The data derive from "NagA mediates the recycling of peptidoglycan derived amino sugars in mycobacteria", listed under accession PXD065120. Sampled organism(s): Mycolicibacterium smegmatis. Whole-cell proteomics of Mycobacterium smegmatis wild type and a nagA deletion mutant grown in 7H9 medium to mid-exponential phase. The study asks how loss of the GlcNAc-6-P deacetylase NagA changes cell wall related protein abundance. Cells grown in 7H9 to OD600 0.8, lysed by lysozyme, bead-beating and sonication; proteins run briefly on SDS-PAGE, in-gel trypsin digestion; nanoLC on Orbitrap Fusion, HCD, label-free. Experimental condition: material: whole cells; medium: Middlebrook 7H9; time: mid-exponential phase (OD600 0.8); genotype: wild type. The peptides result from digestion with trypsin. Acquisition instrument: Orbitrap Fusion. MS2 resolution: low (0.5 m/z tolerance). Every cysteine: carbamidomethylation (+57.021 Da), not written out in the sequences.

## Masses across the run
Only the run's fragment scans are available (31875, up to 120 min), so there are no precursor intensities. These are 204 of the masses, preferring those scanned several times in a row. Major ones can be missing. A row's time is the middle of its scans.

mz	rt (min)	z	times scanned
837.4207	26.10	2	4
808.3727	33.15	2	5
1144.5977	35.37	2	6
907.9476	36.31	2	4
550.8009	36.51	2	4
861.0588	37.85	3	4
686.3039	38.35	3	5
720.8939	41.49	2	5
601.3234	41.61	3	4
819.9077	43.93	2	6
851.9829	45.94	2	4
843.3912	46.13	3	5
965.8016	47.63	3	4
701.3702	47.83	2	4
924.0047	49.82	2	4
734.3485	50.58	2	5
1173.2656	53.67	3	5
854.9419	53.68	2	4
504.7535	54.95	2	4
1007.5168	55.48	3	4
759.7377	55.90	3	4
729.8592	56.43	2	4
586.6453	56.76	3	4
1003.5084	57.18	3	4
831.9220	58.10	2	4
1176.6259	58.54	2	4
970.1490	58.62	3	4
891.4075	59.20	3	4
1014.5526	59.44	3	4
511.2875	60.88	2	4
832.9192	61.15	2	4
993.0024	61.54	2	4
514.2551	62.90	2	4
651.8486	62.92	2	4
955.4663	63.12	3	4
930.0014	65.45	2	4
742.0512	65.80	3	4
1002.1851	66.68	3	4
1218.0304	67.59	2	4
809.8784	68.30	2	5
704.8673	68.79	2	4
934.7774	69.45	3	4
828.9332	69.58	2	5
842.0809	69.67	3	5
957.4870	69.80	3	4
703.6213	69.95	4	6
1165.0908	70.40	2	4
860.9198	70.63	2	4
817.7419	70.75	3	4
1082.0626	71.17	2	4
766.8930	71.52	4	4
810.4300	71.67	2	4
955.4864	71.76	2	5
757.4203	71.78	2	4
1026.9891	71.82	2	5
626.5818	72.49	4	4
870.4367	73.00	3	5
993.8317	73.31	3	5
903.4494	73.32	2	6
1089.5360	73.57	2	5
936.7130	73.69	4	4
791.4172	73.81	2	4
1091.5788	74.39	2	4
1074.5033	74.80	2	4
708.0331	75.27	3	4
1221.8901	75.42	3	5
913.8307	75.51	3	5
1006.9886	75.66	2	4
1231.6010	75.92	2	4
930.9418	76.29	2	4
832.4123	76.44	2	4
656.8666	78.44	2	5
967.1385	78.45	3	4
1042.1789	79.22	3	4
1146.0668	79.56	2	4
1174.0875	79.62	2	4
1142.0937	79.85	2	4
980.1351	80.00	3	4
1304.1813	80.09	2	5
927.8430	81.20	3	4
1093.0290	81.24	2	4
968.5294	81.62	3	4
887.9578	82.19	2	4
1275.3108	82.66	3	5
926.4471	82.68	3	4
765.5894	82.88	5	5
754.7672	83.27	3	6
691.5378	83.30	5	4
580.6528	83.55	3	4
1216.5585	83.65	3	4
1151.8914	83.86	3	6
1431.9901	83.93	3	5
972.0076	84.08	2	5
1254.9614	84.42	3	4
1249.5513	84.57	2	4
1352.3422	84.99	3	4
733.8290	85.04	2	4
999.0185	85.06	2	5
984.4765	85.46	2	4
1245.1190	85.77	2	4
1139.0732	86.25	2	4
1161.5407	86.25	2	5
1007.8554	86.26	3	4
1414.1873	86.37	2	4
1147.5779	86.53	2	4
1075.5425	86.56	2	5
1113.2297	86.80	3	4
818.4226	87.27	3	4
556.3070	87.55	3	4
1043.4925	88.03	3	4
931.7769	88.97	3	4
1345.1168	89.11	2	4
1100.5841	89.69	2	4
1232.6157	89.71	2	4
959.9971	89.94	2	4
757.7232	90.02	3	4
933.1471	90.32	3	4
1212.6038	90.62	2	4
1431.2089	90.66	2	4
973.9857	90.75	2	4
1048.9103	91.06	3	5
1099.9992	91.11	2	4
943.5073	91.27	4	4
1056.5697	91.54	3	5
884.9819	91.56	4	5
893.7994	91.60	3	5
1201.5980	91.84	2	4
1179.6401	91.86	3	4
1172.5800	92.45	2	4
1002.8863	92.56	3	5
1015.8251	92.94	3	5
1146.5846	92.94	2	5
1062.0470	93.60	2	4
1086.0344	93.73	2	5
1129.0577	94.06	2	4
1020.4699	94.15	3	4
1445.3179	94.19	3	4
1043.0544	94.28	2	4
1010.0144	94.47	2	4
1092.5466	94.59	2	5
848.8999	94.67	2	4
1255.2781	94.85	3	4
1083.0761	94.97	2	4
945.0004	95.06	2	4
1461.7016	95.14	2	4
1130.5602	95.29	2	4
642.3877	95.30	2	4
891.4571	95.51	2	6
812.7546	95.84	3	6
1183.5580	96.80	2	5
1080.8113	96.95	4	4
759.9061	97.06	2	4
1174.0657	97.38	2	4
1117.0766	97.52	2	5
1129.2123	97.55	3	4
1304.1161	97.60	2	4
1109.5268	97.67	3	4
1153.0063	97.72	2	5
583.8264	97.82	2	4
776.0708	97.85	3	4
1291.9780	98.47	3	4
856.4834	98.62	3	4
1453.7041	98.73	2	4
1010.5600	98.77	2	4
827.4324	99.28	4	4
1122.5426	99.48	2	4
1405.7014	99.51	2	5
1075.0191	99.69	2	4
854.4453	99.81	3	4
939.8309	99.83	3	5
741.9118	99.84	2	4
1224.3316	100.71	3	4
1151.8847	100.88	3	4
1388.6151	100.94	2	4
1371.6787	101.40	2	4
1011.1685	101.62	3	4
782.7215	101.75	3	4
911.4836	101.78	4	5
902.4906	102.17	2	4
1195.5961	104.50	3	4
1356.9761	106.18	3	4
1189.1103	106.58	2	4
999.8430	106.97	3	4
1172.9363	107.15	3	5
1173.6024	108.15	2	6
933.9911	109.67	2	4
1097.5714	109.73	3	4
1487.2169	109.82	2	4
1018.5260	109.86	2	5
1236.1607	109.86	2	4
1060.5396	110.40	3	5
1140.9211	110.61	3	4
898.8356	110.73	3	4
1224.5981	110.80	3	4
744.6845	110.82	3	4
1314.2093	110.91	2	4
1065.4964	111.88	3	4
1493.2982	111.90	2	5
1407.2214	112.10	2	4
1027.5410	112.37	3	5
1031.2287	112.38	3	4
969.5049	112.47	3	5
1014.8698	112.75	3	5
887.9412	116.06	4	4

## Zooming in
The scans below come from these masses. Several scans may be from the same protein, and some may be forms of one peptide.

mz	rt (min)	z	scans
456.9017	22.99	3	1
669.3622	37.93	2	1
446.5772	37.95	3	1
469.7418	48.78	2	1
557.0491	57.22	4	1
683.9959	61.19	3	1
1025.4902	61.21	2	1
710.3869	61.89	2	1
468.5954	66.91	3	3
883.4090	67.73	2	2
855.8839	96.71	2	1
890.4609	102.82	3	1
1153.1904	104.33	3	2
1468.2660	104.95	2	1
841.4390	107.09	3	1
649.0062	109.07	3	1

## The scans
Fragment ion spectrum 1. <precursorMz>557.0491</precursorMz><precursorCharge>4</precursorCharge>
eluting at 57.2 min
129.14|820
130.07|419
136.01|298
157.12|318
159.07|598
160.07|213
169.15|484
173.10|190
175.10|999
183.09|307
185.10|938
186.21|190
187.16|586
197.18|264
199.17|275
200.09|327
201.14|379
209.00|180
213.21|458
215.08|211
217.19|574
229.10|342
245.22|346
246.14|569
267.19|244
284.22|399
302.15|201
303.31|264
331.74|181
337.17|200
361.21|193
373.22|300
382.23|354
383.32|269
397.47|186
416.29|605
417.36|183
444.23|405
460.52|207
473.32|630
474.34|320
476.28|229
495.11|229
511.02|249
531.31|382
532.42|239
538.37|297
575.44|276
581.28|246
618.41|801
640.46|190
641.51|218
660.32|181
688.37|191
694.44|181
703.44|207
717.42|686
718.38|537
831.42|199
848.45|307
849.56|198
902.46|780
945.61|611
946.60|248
Rank 1: AQHEDLKTLPFPMVSDLKR (near certain, 99%)
Fragment ions: {"175.10": "y1", "618.41": "y5", "717.42": "y6", "473.32": "y8^2", "416.29": "y3", "169.15": "b3^2", "531.31": "y4", "200.09": "b2", "157.12": "y1-H2O", "183.09": "b2-NH3", "848.45": "y7", "303.31": "y2", "581.28": "b5", "337.17": "b3", "831.42": "y7-NH3", "849.56": "y7 13C", "397.47": "y10^3", "417.36": "y3 13C"}

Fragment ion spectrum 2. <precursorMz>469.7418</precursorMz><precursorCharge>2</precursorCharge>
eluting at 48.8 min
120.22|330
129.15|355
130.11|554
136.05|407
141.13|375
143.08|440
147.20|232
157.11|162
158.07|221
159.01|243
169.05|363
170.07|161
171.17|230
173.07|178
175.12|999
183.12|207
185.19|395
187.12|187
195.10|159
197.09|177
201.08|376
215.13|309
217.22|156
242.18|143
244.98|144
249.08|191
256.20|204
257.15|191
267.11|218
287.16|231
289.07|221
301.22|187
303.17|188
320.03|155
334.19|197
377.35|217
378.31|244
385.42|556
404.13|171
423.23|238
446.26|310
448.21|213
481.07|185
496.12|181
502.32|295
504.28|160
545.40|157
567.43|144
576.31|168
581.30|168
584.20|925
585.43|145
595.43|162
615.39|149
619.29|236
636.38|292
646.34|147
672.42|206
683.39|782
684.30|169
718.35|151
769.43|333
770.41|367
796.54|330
Rank 1: AALVDYMR (very likely, 95%)
Fragment ions: {"175.12": "y1", "584.20": "y4", "683.39": "y5", "143.08": "b2", "136.05": "Y immonium", "796.54": "y6", "158.07": "y1-NH3", "256.20": "b3", "684.30": "y5 13C", "157.11": "y1-H2O", "615.39": "b6-H2O"}

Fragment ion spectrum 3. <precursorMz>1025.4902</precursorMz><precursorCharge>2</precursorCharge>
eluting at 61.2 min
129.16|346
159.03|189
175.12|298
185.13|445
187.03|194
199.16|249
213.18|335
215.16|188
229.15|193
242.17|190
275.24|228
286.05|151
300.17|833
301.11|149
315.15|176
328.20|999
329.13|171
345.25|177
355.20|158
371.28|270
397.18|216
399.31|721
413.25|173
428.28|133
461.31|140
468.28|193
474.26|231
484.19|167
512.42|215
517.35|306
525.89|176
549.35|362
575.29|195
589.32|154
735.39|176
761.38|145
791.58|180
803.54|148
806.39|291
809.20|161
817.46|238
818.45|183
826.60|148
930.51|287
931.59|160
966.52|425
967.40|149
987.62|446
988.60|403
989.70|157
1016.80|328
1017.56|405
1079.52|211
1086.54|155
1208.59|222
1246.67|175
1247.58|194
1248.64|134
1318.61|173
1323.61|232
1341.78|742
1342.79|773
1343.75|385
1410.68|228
Rank 1: VLDALQSDELCACNWKK (near certain, 99%)
Fragment ions: {"328.20": "b3", "300.17": "a3", "399.31": "b4", "185.13": "a2", "966.52": "y7", "129.16": "y1-H2O", "213.18": "b2", "1016.80": "precursor-H2O^2", "806.39": "y6", "371.28": "a4", "1323.61": "y10", "1410.68": "y11", "275.24": "y2", "1208.59": "y9", "512.42": "b5", "1079.52": "y8", "575.29": "y4", "159.03": "W immonium", "735.39": "y5", "967.40": "y7 13C", "826.60": "y13^2", "461.31": "y3"}

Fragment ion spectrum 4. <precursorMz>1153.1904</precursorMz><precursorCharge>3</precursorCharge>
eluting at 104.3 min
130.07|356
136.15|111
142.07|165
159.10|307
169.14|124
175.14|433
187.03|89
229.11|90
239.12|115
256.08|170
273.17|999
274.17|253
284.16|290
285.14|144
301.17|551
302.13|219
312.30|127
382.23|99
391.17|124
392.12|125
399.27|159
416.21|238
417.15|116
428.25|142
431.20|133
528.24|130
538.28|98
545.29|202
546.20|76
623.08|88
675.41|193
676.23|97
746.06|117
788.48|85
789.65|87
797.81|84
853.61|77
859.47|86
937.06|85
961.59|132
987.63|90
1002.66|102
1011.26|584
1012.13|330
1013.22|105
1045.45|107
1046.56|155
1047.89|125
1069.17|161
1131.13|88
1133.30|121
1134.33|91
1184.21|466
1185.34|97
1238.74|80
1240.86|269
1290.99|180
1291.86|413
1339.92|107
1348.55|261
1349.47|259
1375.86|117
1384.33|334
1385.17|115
Rank 1: NWDEFADTLTEDVRGDYGQSLGEALHFTDR (near certain, 99%)
Fragment ions: {"273.17": "a2", "1011.26": "y18^2", "301.17": "b2", "175.14": "y1", "159.10": "W immonium", "284.16": "b2-NH3", "1348.55": "y24^2", "416.21": "b3", "545.29": "b4", "675.41": "y5", "1290.99": "y23^2 or b23-H2O^2", "399.27": "b3-NH3", "961.59": "y17^2", "528.24": "b4-NH3", "391.17": "y3", "1133.30": "y20^2", "136.15": "Y immonium", "1045.45": "y9", "538.28": "y4", "676.23": "y5 13C", "789.65": "y21^3", "859.47": "y7", "788.48": "y6", "546.20": "b4 13C"}

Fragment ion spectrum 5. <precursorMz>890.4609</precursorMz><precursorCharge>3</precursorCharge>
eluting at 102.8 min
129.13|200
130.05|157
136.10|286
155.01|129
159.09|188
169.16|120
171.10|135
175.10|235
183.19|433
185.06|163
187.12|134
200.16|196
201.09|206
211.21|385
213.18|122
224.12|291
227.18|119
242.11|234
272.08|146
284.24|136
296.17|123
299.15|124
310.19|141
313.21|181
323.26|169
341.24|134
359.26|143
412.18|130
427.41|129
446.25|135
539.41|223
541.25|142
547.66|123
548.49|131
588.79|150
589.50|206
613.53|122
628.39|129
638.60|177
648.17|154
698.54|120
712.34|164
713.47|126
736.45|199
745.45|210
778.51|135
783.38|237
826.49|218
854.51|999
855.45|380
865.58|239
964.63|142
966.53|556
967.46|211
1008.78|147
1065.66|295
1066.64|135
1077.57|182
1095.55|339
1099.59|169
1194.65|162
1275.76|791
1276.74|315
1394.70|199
Rank 1: RPSWNAAAPGSVAEPLVTEFTEALR (near certain, 99%)
Fragment ions: {"854.51": "b8", "1275.76": "y11", "966.53": "y8", "855.45": "b8 13C", "1095.55": "b11", "1276.74": "y11 13C", "1065.66": "y9", "865.58": "y7", "783.38": "b7", "175.10": "y1", "826.49": "a8", "589.50": "y5 or b12-NH3^2", "129.13": "a1", "736.45": "y6", "1394.70": "b14", "159.09": "W immonium", "1077.57": "b11-H2O", "313.21": "a3", "638.60": "y11^2", "323.26": "b3-H2O", "712.34": "b6", "1194.65": "b12", "359.26": "y3", "1066.64": "y9 13C", "341.24": "b3", "548.49": "b11^2"}

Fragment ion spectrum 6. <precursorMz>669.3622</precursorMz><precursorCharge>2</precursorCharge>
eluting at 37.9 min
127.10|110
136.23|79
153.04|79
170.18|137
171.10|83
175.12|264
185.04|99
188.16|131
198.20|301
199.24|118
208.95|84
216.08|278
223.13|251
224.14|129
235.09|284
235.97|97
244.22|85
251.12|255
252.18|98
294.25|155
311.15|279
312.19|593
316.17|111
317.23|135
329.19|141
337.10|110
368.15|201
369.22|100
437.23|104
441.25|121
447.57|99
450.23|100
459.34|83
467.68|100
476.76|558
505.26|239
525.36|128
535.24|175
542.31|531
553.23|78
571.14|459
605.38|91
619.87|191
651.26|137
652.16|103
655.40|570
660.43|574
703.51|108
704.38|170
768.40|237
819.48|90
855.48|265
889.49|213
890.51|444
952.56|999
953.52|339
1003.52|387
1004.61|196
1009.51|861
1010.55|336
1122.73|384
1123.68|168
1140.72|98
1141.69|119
Rank 1: QSLGPSIITEHR (near certain, 99%)
Fragment ions: {"952.56": "y8", "1009.51": "y9", "312.19": "y2", "660.43": "precursor-H2O^2", "655.40": "y5", "476.76": "y8^2", "542.31": "y4", "1122.73": "y10", "953.52": "y8 13C", "1010.55": "y9 13C", "311.15": "b3-H2O", "216.08": "b2", "855.48": "y7", "175.12": "y1", "505.26": "y9^2", "768.40": "y6", "368.15": "b4-H2O", "1123.68": "y10 13C", "294.25": "y2-H2O", "329.19": "b3", "188.16": "a2", "441.25": "y3", "605.38": "y11^2", "553.23": "b6-NH3"}

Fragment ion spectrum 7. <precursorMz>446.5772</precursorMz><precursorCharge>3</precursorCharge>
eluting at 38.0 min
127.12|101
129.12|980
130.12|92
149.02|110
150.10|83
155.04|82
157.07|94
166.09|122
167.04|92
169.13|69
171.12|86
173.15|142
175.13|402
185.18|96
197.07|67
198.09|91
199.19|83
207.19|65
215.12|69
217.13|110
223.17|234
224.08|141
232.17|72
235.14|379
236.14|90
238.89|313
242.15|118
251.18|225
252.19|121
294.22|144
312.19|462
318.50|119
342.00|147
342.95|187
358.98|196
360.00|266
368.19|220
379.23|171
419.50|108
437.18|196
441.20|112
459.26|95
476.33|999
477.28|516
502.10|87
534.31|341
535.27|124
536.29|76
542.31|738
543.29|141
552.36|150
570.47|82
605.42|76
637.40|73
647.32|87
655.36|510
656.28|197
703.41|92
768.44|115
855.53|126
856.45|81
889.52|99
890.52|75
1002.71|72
Same neutral mass as scan 6, in a different charge state and at about the same time. Recurring here: scan 6's y1, y2, y3, y4, y5, y6, y7 and y11^2.
Rank 1: QSLGPSIITEHR (near certain, 99%)
Fragment ions: {"542.31": "y4", "655.36": "y5", "312.19": "y2", "175.13": "y1", "368.19": "b4-H2O", "656.28": "y5 13C", "294.22": "y2-H2O", "543.29": "y4 13C", "855.53": "y7", "318.50": "y8^3", "768.44": "y6", "441.20": "y3", "157.07": "y1-H2O or y2^2", "198.09": "b2-H2O", "570.47": "b6", "856.45": "y7 13C", "605.42": "y11^2", "637.40": "y5-H2O"}

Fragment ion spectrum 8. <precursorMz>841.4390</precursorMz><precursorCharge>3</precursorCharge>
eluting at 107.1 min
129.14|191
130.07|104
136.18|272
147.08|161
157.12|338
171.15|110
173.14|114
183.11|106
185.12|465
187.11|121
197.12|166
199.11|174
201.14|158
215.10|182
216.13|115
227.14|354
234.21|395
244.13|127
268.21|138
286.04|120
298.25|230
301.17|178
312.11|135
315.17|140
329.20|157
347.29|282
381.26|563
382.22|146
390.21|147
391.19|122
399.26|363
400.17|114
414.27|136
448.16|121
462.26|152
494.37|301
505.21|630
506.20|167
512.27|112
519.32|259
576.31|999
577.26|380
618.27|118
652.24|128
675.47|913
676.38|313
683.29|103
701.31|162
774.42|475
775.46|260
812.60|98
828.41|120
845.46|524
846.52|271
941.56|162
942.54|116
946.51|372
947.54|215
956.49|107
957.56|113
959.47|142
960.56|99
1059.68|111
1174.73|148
Rank 1: ALLTIGDQFPEYDLTAVVGGDLSK (near certain, 99%)
Fragment ions: {"576.31": "y6", "675.47": "y7", "381.26": "b4-H2O", "845.46": "y9", "774.42": "y8", "185.12": "b2", "234.21": "y2", "577.26": "y6 13C", "946.51": "y10", "399.26": "b4", "157.12": "a2", "676.38": "y7 13C", "494.37": "b5-H2O", "347.29": "y3", "136.18": "Y immonium", "846.52": "y9 13C", "775.46": "y8 13C", "519.32": "y5", "298.25": "b3", "947.54": "y10 13C", "129.14": "y1-H2O", "941.56": "b9-H2O", "147.08": "y1", "329.20": "y3-H2O", "462.26": "y4", "1174.73": "y12", "382.22": "b4-H2O 13C", "959.47": "b9", "828.41": "y9-NH3", "400.17": "b4 13C", "512.27": "b5", "1059.68": "y11", "960.56": "b9 13C", "812.60": "b8"}

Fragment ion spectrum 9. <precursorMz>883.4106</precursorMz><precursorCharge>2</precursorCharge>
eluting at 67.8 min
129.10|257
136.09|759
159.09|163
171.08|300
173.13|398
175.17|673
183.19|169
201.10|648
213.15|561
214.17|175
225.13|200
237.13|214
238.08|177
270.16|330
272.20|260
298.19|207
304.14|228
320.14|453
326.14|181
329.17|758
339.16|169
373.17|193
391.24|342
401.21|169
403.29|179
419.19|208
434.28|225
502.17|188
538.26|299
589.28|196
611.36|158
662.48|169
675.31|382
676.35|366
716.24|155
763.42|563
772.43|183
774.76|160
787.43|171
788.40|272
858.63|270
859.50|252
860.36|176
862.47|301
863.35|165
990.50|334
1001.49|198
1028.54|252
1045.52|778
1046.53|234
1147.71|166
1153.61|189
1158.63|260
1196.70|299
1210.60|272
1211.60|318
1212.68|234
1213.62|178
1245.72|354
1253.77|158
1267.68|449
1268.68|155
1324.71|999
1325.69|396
Compared with scan 4, the neutral mass is about 1691.74 Da lighter. The peaks in common include scan 4's y1, y3, y4, y5, y6, y7 and y9.
Rank 1: GDYGQSLGEALHFTDR (near certain, 99%)
Fragment ions: {"1045.52": "y9", "136.09": "Y immonium", "175.17": "y1", "173.13": "b2", "675.31": "y5", "1245.72": "y11", "391.24": "y3", "1211.60": "b12-NH3", "538.26": "y4", "788.40": "y6", "1210.60": "b12-H2O", "272.20": "y2-H2O", "1158.63": "y10", "859.50": "y7", "1028.54": "y9-NH3", "1212.68": "b12-NH3 13C", "1046.53": "y9 13C", "373.17": "y3-H2O", "860.36": "y7 13C"}

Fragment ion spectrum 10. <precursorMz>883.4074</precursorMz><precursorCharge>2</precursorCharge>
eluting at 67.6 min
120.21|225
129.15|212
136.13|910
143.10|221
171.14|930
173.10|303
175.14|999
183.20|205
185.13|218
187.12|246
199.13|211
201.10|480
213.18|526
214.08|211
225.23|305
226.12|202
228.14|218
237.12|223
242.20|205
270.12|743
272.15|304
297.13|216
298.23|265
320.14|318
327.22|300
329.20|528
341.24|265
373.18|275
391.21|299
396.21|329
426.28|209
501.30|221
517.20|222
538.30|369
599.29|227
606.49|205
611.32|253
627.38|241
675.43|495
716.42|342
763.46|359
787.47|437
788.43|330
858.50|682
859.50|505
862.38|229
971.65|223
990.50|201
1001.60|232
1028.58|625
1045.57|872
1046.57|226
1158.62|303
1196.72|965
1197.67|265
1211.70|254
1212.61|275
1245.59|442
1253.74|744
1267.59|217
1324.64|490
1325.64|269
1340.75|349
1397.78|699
The same precursor as scan 9 and at about the same time. Recurring here: that scan's y1, y3, y4, y5, y7, y9, y10 and y11.
Rank 1: GDYGQSLGEALHFTDR (near certain, 99%)
Fragment ions: {"175.14": "y1", "136.13": "Y immonium", "1045.57": "y9", "859.50": "y7", "675.43": "y5", "1245.59": "y11", "538.30": "y4", "173.10": "b2", "1158.62": "y10", "391.21": "y3", "373.18": "y3-H2O", "1046.57": "y9 13C", "120.21": "F immonium"}

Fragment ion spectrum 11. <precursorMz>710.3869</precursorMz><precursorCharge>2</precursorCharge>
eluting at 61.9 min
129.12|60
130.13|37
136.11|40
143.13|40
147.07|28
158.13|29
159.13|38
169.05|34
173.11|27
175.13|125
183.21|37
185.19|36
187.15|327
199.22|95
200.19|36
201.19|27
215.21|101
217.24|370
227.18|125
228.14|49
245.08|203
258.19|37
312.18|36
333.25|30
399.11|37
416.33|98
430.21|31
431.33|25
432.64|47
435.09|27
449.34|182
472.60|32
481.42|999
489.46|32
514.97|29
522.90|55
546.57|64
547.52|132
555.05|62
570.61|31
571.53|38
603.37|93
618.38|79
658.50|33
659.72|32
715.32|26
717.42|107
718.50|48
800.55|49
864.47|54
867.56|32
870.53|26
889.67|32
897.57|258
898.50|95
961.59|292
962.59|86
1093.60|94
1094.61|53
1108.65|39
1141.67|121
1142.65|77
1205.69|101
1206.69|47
Compared with scan 1, this peptide measures about 805.41 Da lighter. The peaks in common include scan 1's y1, y3, y5 and y6.
Rank 1: TLPFPM[Oxidation]VSDLKR (near certain, 99%)
Fragment ions: {"481.42": "y8^2", "187.15": "a2", "961.59": "y8", "175.13": "y1", "717.42": "y6", "215.21": "b2", "1205.69": "y10", "416.33": "y3", "603.37": "y10^2", "962.59": "y8 13C", "618.38": "y5", "864.47": "y7", "718.50": "y6 13C", "1206.69": "y10 13C", "1108.65": "y9", "312.18": "b3", "158.13": "y1-NH3"}

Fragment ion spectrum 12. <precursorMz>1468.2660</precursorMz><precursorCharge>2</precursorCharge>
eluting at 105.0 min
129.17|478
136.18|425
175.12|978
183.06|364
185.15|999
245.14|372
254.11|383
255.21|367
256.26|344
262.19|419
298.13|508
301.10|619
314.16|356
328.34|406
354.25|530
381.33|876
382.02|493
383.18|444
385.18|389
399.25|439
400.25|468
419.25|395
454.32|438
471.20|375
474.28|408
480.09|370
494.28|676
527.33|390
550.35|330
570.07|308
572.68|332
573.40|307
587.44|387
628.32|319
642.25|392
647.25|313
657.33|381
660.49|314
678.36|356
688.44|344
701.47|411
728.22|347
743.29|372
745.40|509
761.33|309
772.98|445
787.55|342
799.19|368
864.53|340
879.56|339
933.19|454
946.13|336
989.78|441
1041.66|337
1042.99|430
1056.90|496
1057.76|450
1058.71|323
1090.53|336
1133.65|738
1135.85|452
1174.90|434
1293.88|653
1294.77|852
Compared with scan 8, the neutral mass is about 413.22 Da heavier. Recurring here: scan 8's b2, b3 and b4. Moved by the same mass: that scan's y2 to 647.25 (y6 here).
Rank 1: ALLTIGDQFPEYDLTAVVGGDLSKVDAK (toss-up, 60%)
Fragment ions: {"185.15": "b2", "381.33": "b4-H2O", "298.13": "b3", "129.17": "y1-H2O", "399.25": "b4", "136.18": "Y immonium", "647.25": "y6"}

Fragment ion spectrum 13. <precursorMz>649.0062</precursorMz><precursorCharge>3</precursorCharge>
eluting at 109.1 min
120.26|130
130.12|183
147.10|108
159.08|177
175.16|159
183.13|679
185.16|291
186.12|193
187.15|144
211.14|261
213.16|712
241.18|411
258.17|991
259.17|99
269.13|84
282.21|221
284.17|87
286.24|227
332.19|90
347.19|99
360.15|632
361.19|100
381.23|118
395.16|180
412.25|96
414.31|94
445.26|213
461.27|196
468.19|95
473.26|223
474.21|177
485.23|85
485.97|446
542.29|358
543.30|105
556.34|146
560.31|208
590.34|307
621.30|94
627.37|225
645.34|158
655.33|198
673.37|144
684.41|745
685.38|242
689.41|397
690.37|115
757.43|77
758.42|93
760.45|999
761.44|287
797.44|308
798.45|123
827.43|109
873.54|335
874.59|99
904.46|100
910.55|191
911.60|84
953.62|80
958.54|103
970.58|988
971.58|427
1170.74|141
Rank 1: VIAPDFNFMLIGAAFYR (near certain, 99%)
Fragment ions: {"684.41": "y6", "213.16": "b2", "797.44": "y7", "185.16": "a2", "685.38": "y6 13C", "627.37": "y5", "910.55": "y8", "175.16": "y1", "556.34": "y4", "120.26": "F immonium", "798.45": "y7 13C", "381.23": "b4", "904.46": "b8", "468.19": "y3-NH3 or a5", "284.17": "b3", "485.23": "y3", "911.60": "y8 13C", "757.43": "b7"}

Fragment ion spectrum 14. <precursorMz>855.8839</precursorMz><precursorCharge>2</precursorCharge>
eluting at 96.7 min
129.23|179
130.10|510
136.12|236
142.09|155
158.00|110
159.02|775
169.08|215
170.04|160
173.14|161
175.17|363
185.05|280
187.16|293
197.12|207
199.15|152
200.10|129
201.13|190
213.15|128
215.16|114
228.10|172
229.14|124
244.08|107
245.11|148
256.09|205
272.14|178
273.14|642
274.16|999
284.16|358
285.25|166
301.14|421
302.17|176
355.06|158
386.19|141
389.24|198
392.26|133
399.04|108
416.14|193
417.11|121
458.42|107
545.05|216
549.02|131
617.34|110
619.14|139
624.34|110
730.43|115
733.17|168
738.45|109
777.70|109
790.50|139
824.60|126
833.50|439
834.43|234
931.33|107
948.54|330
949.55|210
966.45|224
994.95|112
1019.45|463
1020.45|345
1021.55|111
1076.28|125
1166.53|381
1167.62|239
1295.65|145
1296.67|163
Relative to scan 4, this peptide measures about 1746.80 Da lighter. Shared peaks include that scan's b2, b3, b4 and y1.
Rank 1: NWDEFADTLTEDVR (near certain, 98%)
Fragment ions: {"274.16": "y2", "159.02": "W immonium", "273.14": "a2", "1019.45": "y9", "833.50": "y7", "301.14": "b2", "1166.53": "y10", "175.17": "y1", "284.16": "b2-NH3", "1020.45": "y9 13C", "948.54": "y8", "1167.62": "y10 13C", "834.43": "y7 13C", "545.05": "b4", "949.55": "y8 13C", "256.09": "y2-H2O", "389.24": "y3", "416.14": "b3", "1295.65": "y11", "399.04": "b3-NH3"}

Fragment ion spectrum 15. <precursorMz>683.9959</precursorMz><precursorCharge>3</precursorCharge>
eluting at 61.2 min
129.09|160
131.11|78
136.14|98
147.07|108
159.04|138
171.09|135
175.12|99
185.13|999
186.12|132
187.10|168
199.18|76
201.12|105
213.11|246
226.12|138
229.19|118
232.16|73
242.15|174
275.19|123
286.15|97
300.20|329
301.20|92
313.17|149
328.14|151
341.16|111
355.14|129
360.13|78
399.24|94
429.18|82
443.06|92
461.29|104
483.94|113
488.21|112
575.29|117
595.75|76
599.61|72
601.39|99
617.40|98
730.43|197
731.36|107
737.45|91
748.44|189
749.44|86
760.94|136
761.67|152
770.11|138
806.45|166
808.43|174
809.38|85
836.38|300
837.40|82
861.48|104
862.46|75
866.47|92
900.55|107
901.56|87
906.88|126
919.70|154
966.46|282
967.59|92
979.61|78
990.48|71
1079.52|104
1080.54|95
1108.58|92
Same neutral mass as scan 3, in a different charge state and at about the same time. Shared peaks include scan 3's b3, b4, y2, y3, y4, y6, y7 and y8.
Rank 1: VLDALQSDELCACNWKK (near certain, 99%)
Fragment ions: {"185.13": "a2", "300.20": "a3", "966.46": "y7", "213.11": "b2", "806.45": "y6", "129.09": "y1-H2O", "919.70": "y15^2", "328.14": "b3", "770.11": "y12^2", "159.04": "W immonium", "760.94": "y12-H2O^2", "275.19": "y2", "575.29": "y4", "483.94": "y7^2", "147.07": "y1", "1079.52": "y8", "461.29": "y3", "399.24": "b4", "967.59": "y7 13C", "595.75": "y9-H2O^2"}

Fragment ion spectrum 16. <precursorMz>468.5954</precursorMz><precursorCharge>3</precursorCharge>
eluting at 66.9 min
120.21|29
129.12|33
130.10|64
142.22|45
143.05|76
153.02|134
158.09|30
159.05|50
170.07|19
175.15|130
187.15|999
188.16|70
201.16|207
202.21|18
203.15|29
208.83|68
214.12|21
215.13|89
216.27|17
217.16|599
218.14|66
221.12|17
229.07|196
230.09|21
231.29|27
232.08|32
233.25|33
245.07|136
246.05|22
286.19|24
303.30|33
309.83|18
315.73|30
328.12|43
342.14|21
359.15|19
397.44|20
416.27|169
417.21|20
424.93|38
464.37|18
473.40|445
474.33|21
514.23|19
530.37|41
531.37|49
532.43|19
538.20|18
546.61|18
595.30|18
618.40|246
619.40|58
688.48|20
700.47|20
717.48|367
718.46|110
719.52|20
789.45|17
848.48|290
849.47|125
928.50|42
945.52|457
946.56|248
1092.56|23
Compared with scan 11, the neutral mass is about 15.99 Da lighter. Recurring here: that scan's b2, y1, y3, y5 and y6. Shifted by that mass, divided by the ion's charge: scan 11's y7 to 848.48, y8 to 945.52, y8^2 to 473.40, y9 to 1092.56.
Rank 1: TLPFPMVSDLKR (near certain, 99%)
Fragment ions: {"187.15": "a2", "945.52": "y8", "473.40": "y8^2", "717.48": "y6", "848.48": "y7", "946.56": "y8 13C", "618.40": "y5", "416.27": "y3", "175.15": "y1", "849.47": "y7 13C", "718.46": "y6 13C", "215.13": "b2", "208.83": "y3^2", "619.40": "y5 13C", "531.37": "y4", "928.50": "y8-NH3", "424.93": "y7^2", "303.30": "y2", "158.09": "y1-NH3", "120.21": "F immonium", "286.19": "y2-NH3", "1092.56": "y9", "417.21": "y3 13C", "532.43": "y4 13C"}

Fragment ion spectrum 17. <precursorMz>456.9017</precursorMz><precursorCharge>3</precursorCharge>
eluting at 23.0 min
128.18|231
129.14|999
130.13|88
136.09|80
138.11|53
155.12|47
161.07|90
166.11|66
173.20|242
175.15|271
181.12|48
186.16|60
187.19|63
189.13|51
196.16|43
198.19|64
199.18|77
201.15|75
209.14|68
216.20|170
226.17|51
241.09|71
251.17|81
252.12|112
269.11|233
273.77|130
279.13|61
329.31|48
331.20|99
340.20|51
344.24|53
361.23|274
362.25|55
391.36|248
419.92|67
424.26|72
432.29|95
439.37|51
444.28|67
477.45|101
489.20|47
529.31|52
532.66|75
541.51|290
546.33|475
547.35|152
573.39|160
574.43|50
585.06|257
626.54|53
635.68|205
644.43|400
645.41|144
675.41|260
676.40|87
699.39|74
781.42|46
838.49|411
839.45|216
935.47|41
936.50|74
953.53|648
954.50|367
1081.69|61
Rank 1: VTSKDYEGKWR (near certain, 99%)
Fragment ions: {"953.53": "y7", "546.33": "y4", "838.49": "y6", "954.50": "y7 13C", "541.51": "y8^2", "361.23": "y2", "175.15": "y1", "675.41": "y5", "585.06": "y9^2", "173.20": "a2", "839.45": "y6 13C", "635.68": "y10^2", "547.35": "y4 13C", "273.77": "y4^2", "477.45": "y7^2", "136.09": "Y immonium", "201.15": "b2", "936.50": "y7-NH3", "419.92": "y6^2", "1081.69": "y8", "362.25": "y2 13C", "344.24": "y2-NH3", "529.31": "y4-NH3", "329.31": "y5-H2O^2", "181.12": "y2^2", "489.20": "y3", "935.47": "y7-H2O"}

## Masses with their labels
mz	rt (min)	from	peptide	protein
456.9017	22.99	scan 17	VTSKDYEGKWR	MSMEG_4891
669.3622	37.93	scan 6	QSLGPSIITEHR	SnoaL-like domain-containing protein (A0QQ58)
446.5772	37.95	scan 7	QSLGPSIITEHR	SnoaL-like domain-containing protein (A0QQ58)
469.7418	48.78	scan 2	AALVDYMR	SnoaL-like domain-containing protein (A0QQ58)
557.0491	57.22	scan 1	AQHEDLKTLPFPMVSDLKR	MSMEG_4891
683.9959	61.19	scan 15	VLDALQSDELCACNWKK	MSMEG_4891
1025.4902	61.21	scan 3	VLDALQSDELCACNWKK	MSMEG_4891
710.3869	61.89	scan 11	TLPFPM[Oxidation]VSDLKR	MSMEG_4891
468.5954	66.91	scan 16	TLPFPMVSDLKR	MSMEG_4891
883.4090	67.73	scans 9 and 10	GDYGQSLGEALHFTDR	SnoaL-like domain-containing protein (A0QQ58)
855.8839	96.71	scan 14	NWDEFADTLTEDVR	SnoaL-like domain-containing protein (A0QQ58)
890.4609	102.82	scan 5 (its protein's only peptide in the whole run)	RPSWNAAAPGSVAEPLVTEFTEALR	dtd (rests on one peptide)
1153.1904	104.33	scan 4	NWDEFADTLTEDVRGDYGQSLGEALHFTDR	SnoaL-like domain-containing protein (A0QQ58)
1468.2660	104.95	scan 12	ALLTIGDQFPEYDLTAVVGGDLSKVDAK (uncertain)	MSMEG_4891, if the peptide is right
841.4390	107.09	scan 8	ALLTIGDQFPEYDLTAVVGGDLSK	MSMEG_4891
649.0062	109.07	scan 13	VIAPDFNFMLIGAAFYR	SnoaL-like domain-containing protein (A0QQ58)

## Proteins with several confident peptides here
- Scans 1, 3, 8, 11, 15, 16 and 17: 5 peptides of Alkyl hydroperoxide reductase C (MSMEG_4891, A0R1V9). These scans cover residues 2-25, 38-48, 98-116 and 164-180 of its 195 residues. Scan 12 may belong here too.
- Scans 2, 4, 6, 7, 9, 10, 13 and 14: 6 peptides of SnoaL-like domain-containing protein (MSMEG_0636, A0QQ58). These scans cover residues 31-80 and 103-119 of its 161 residues.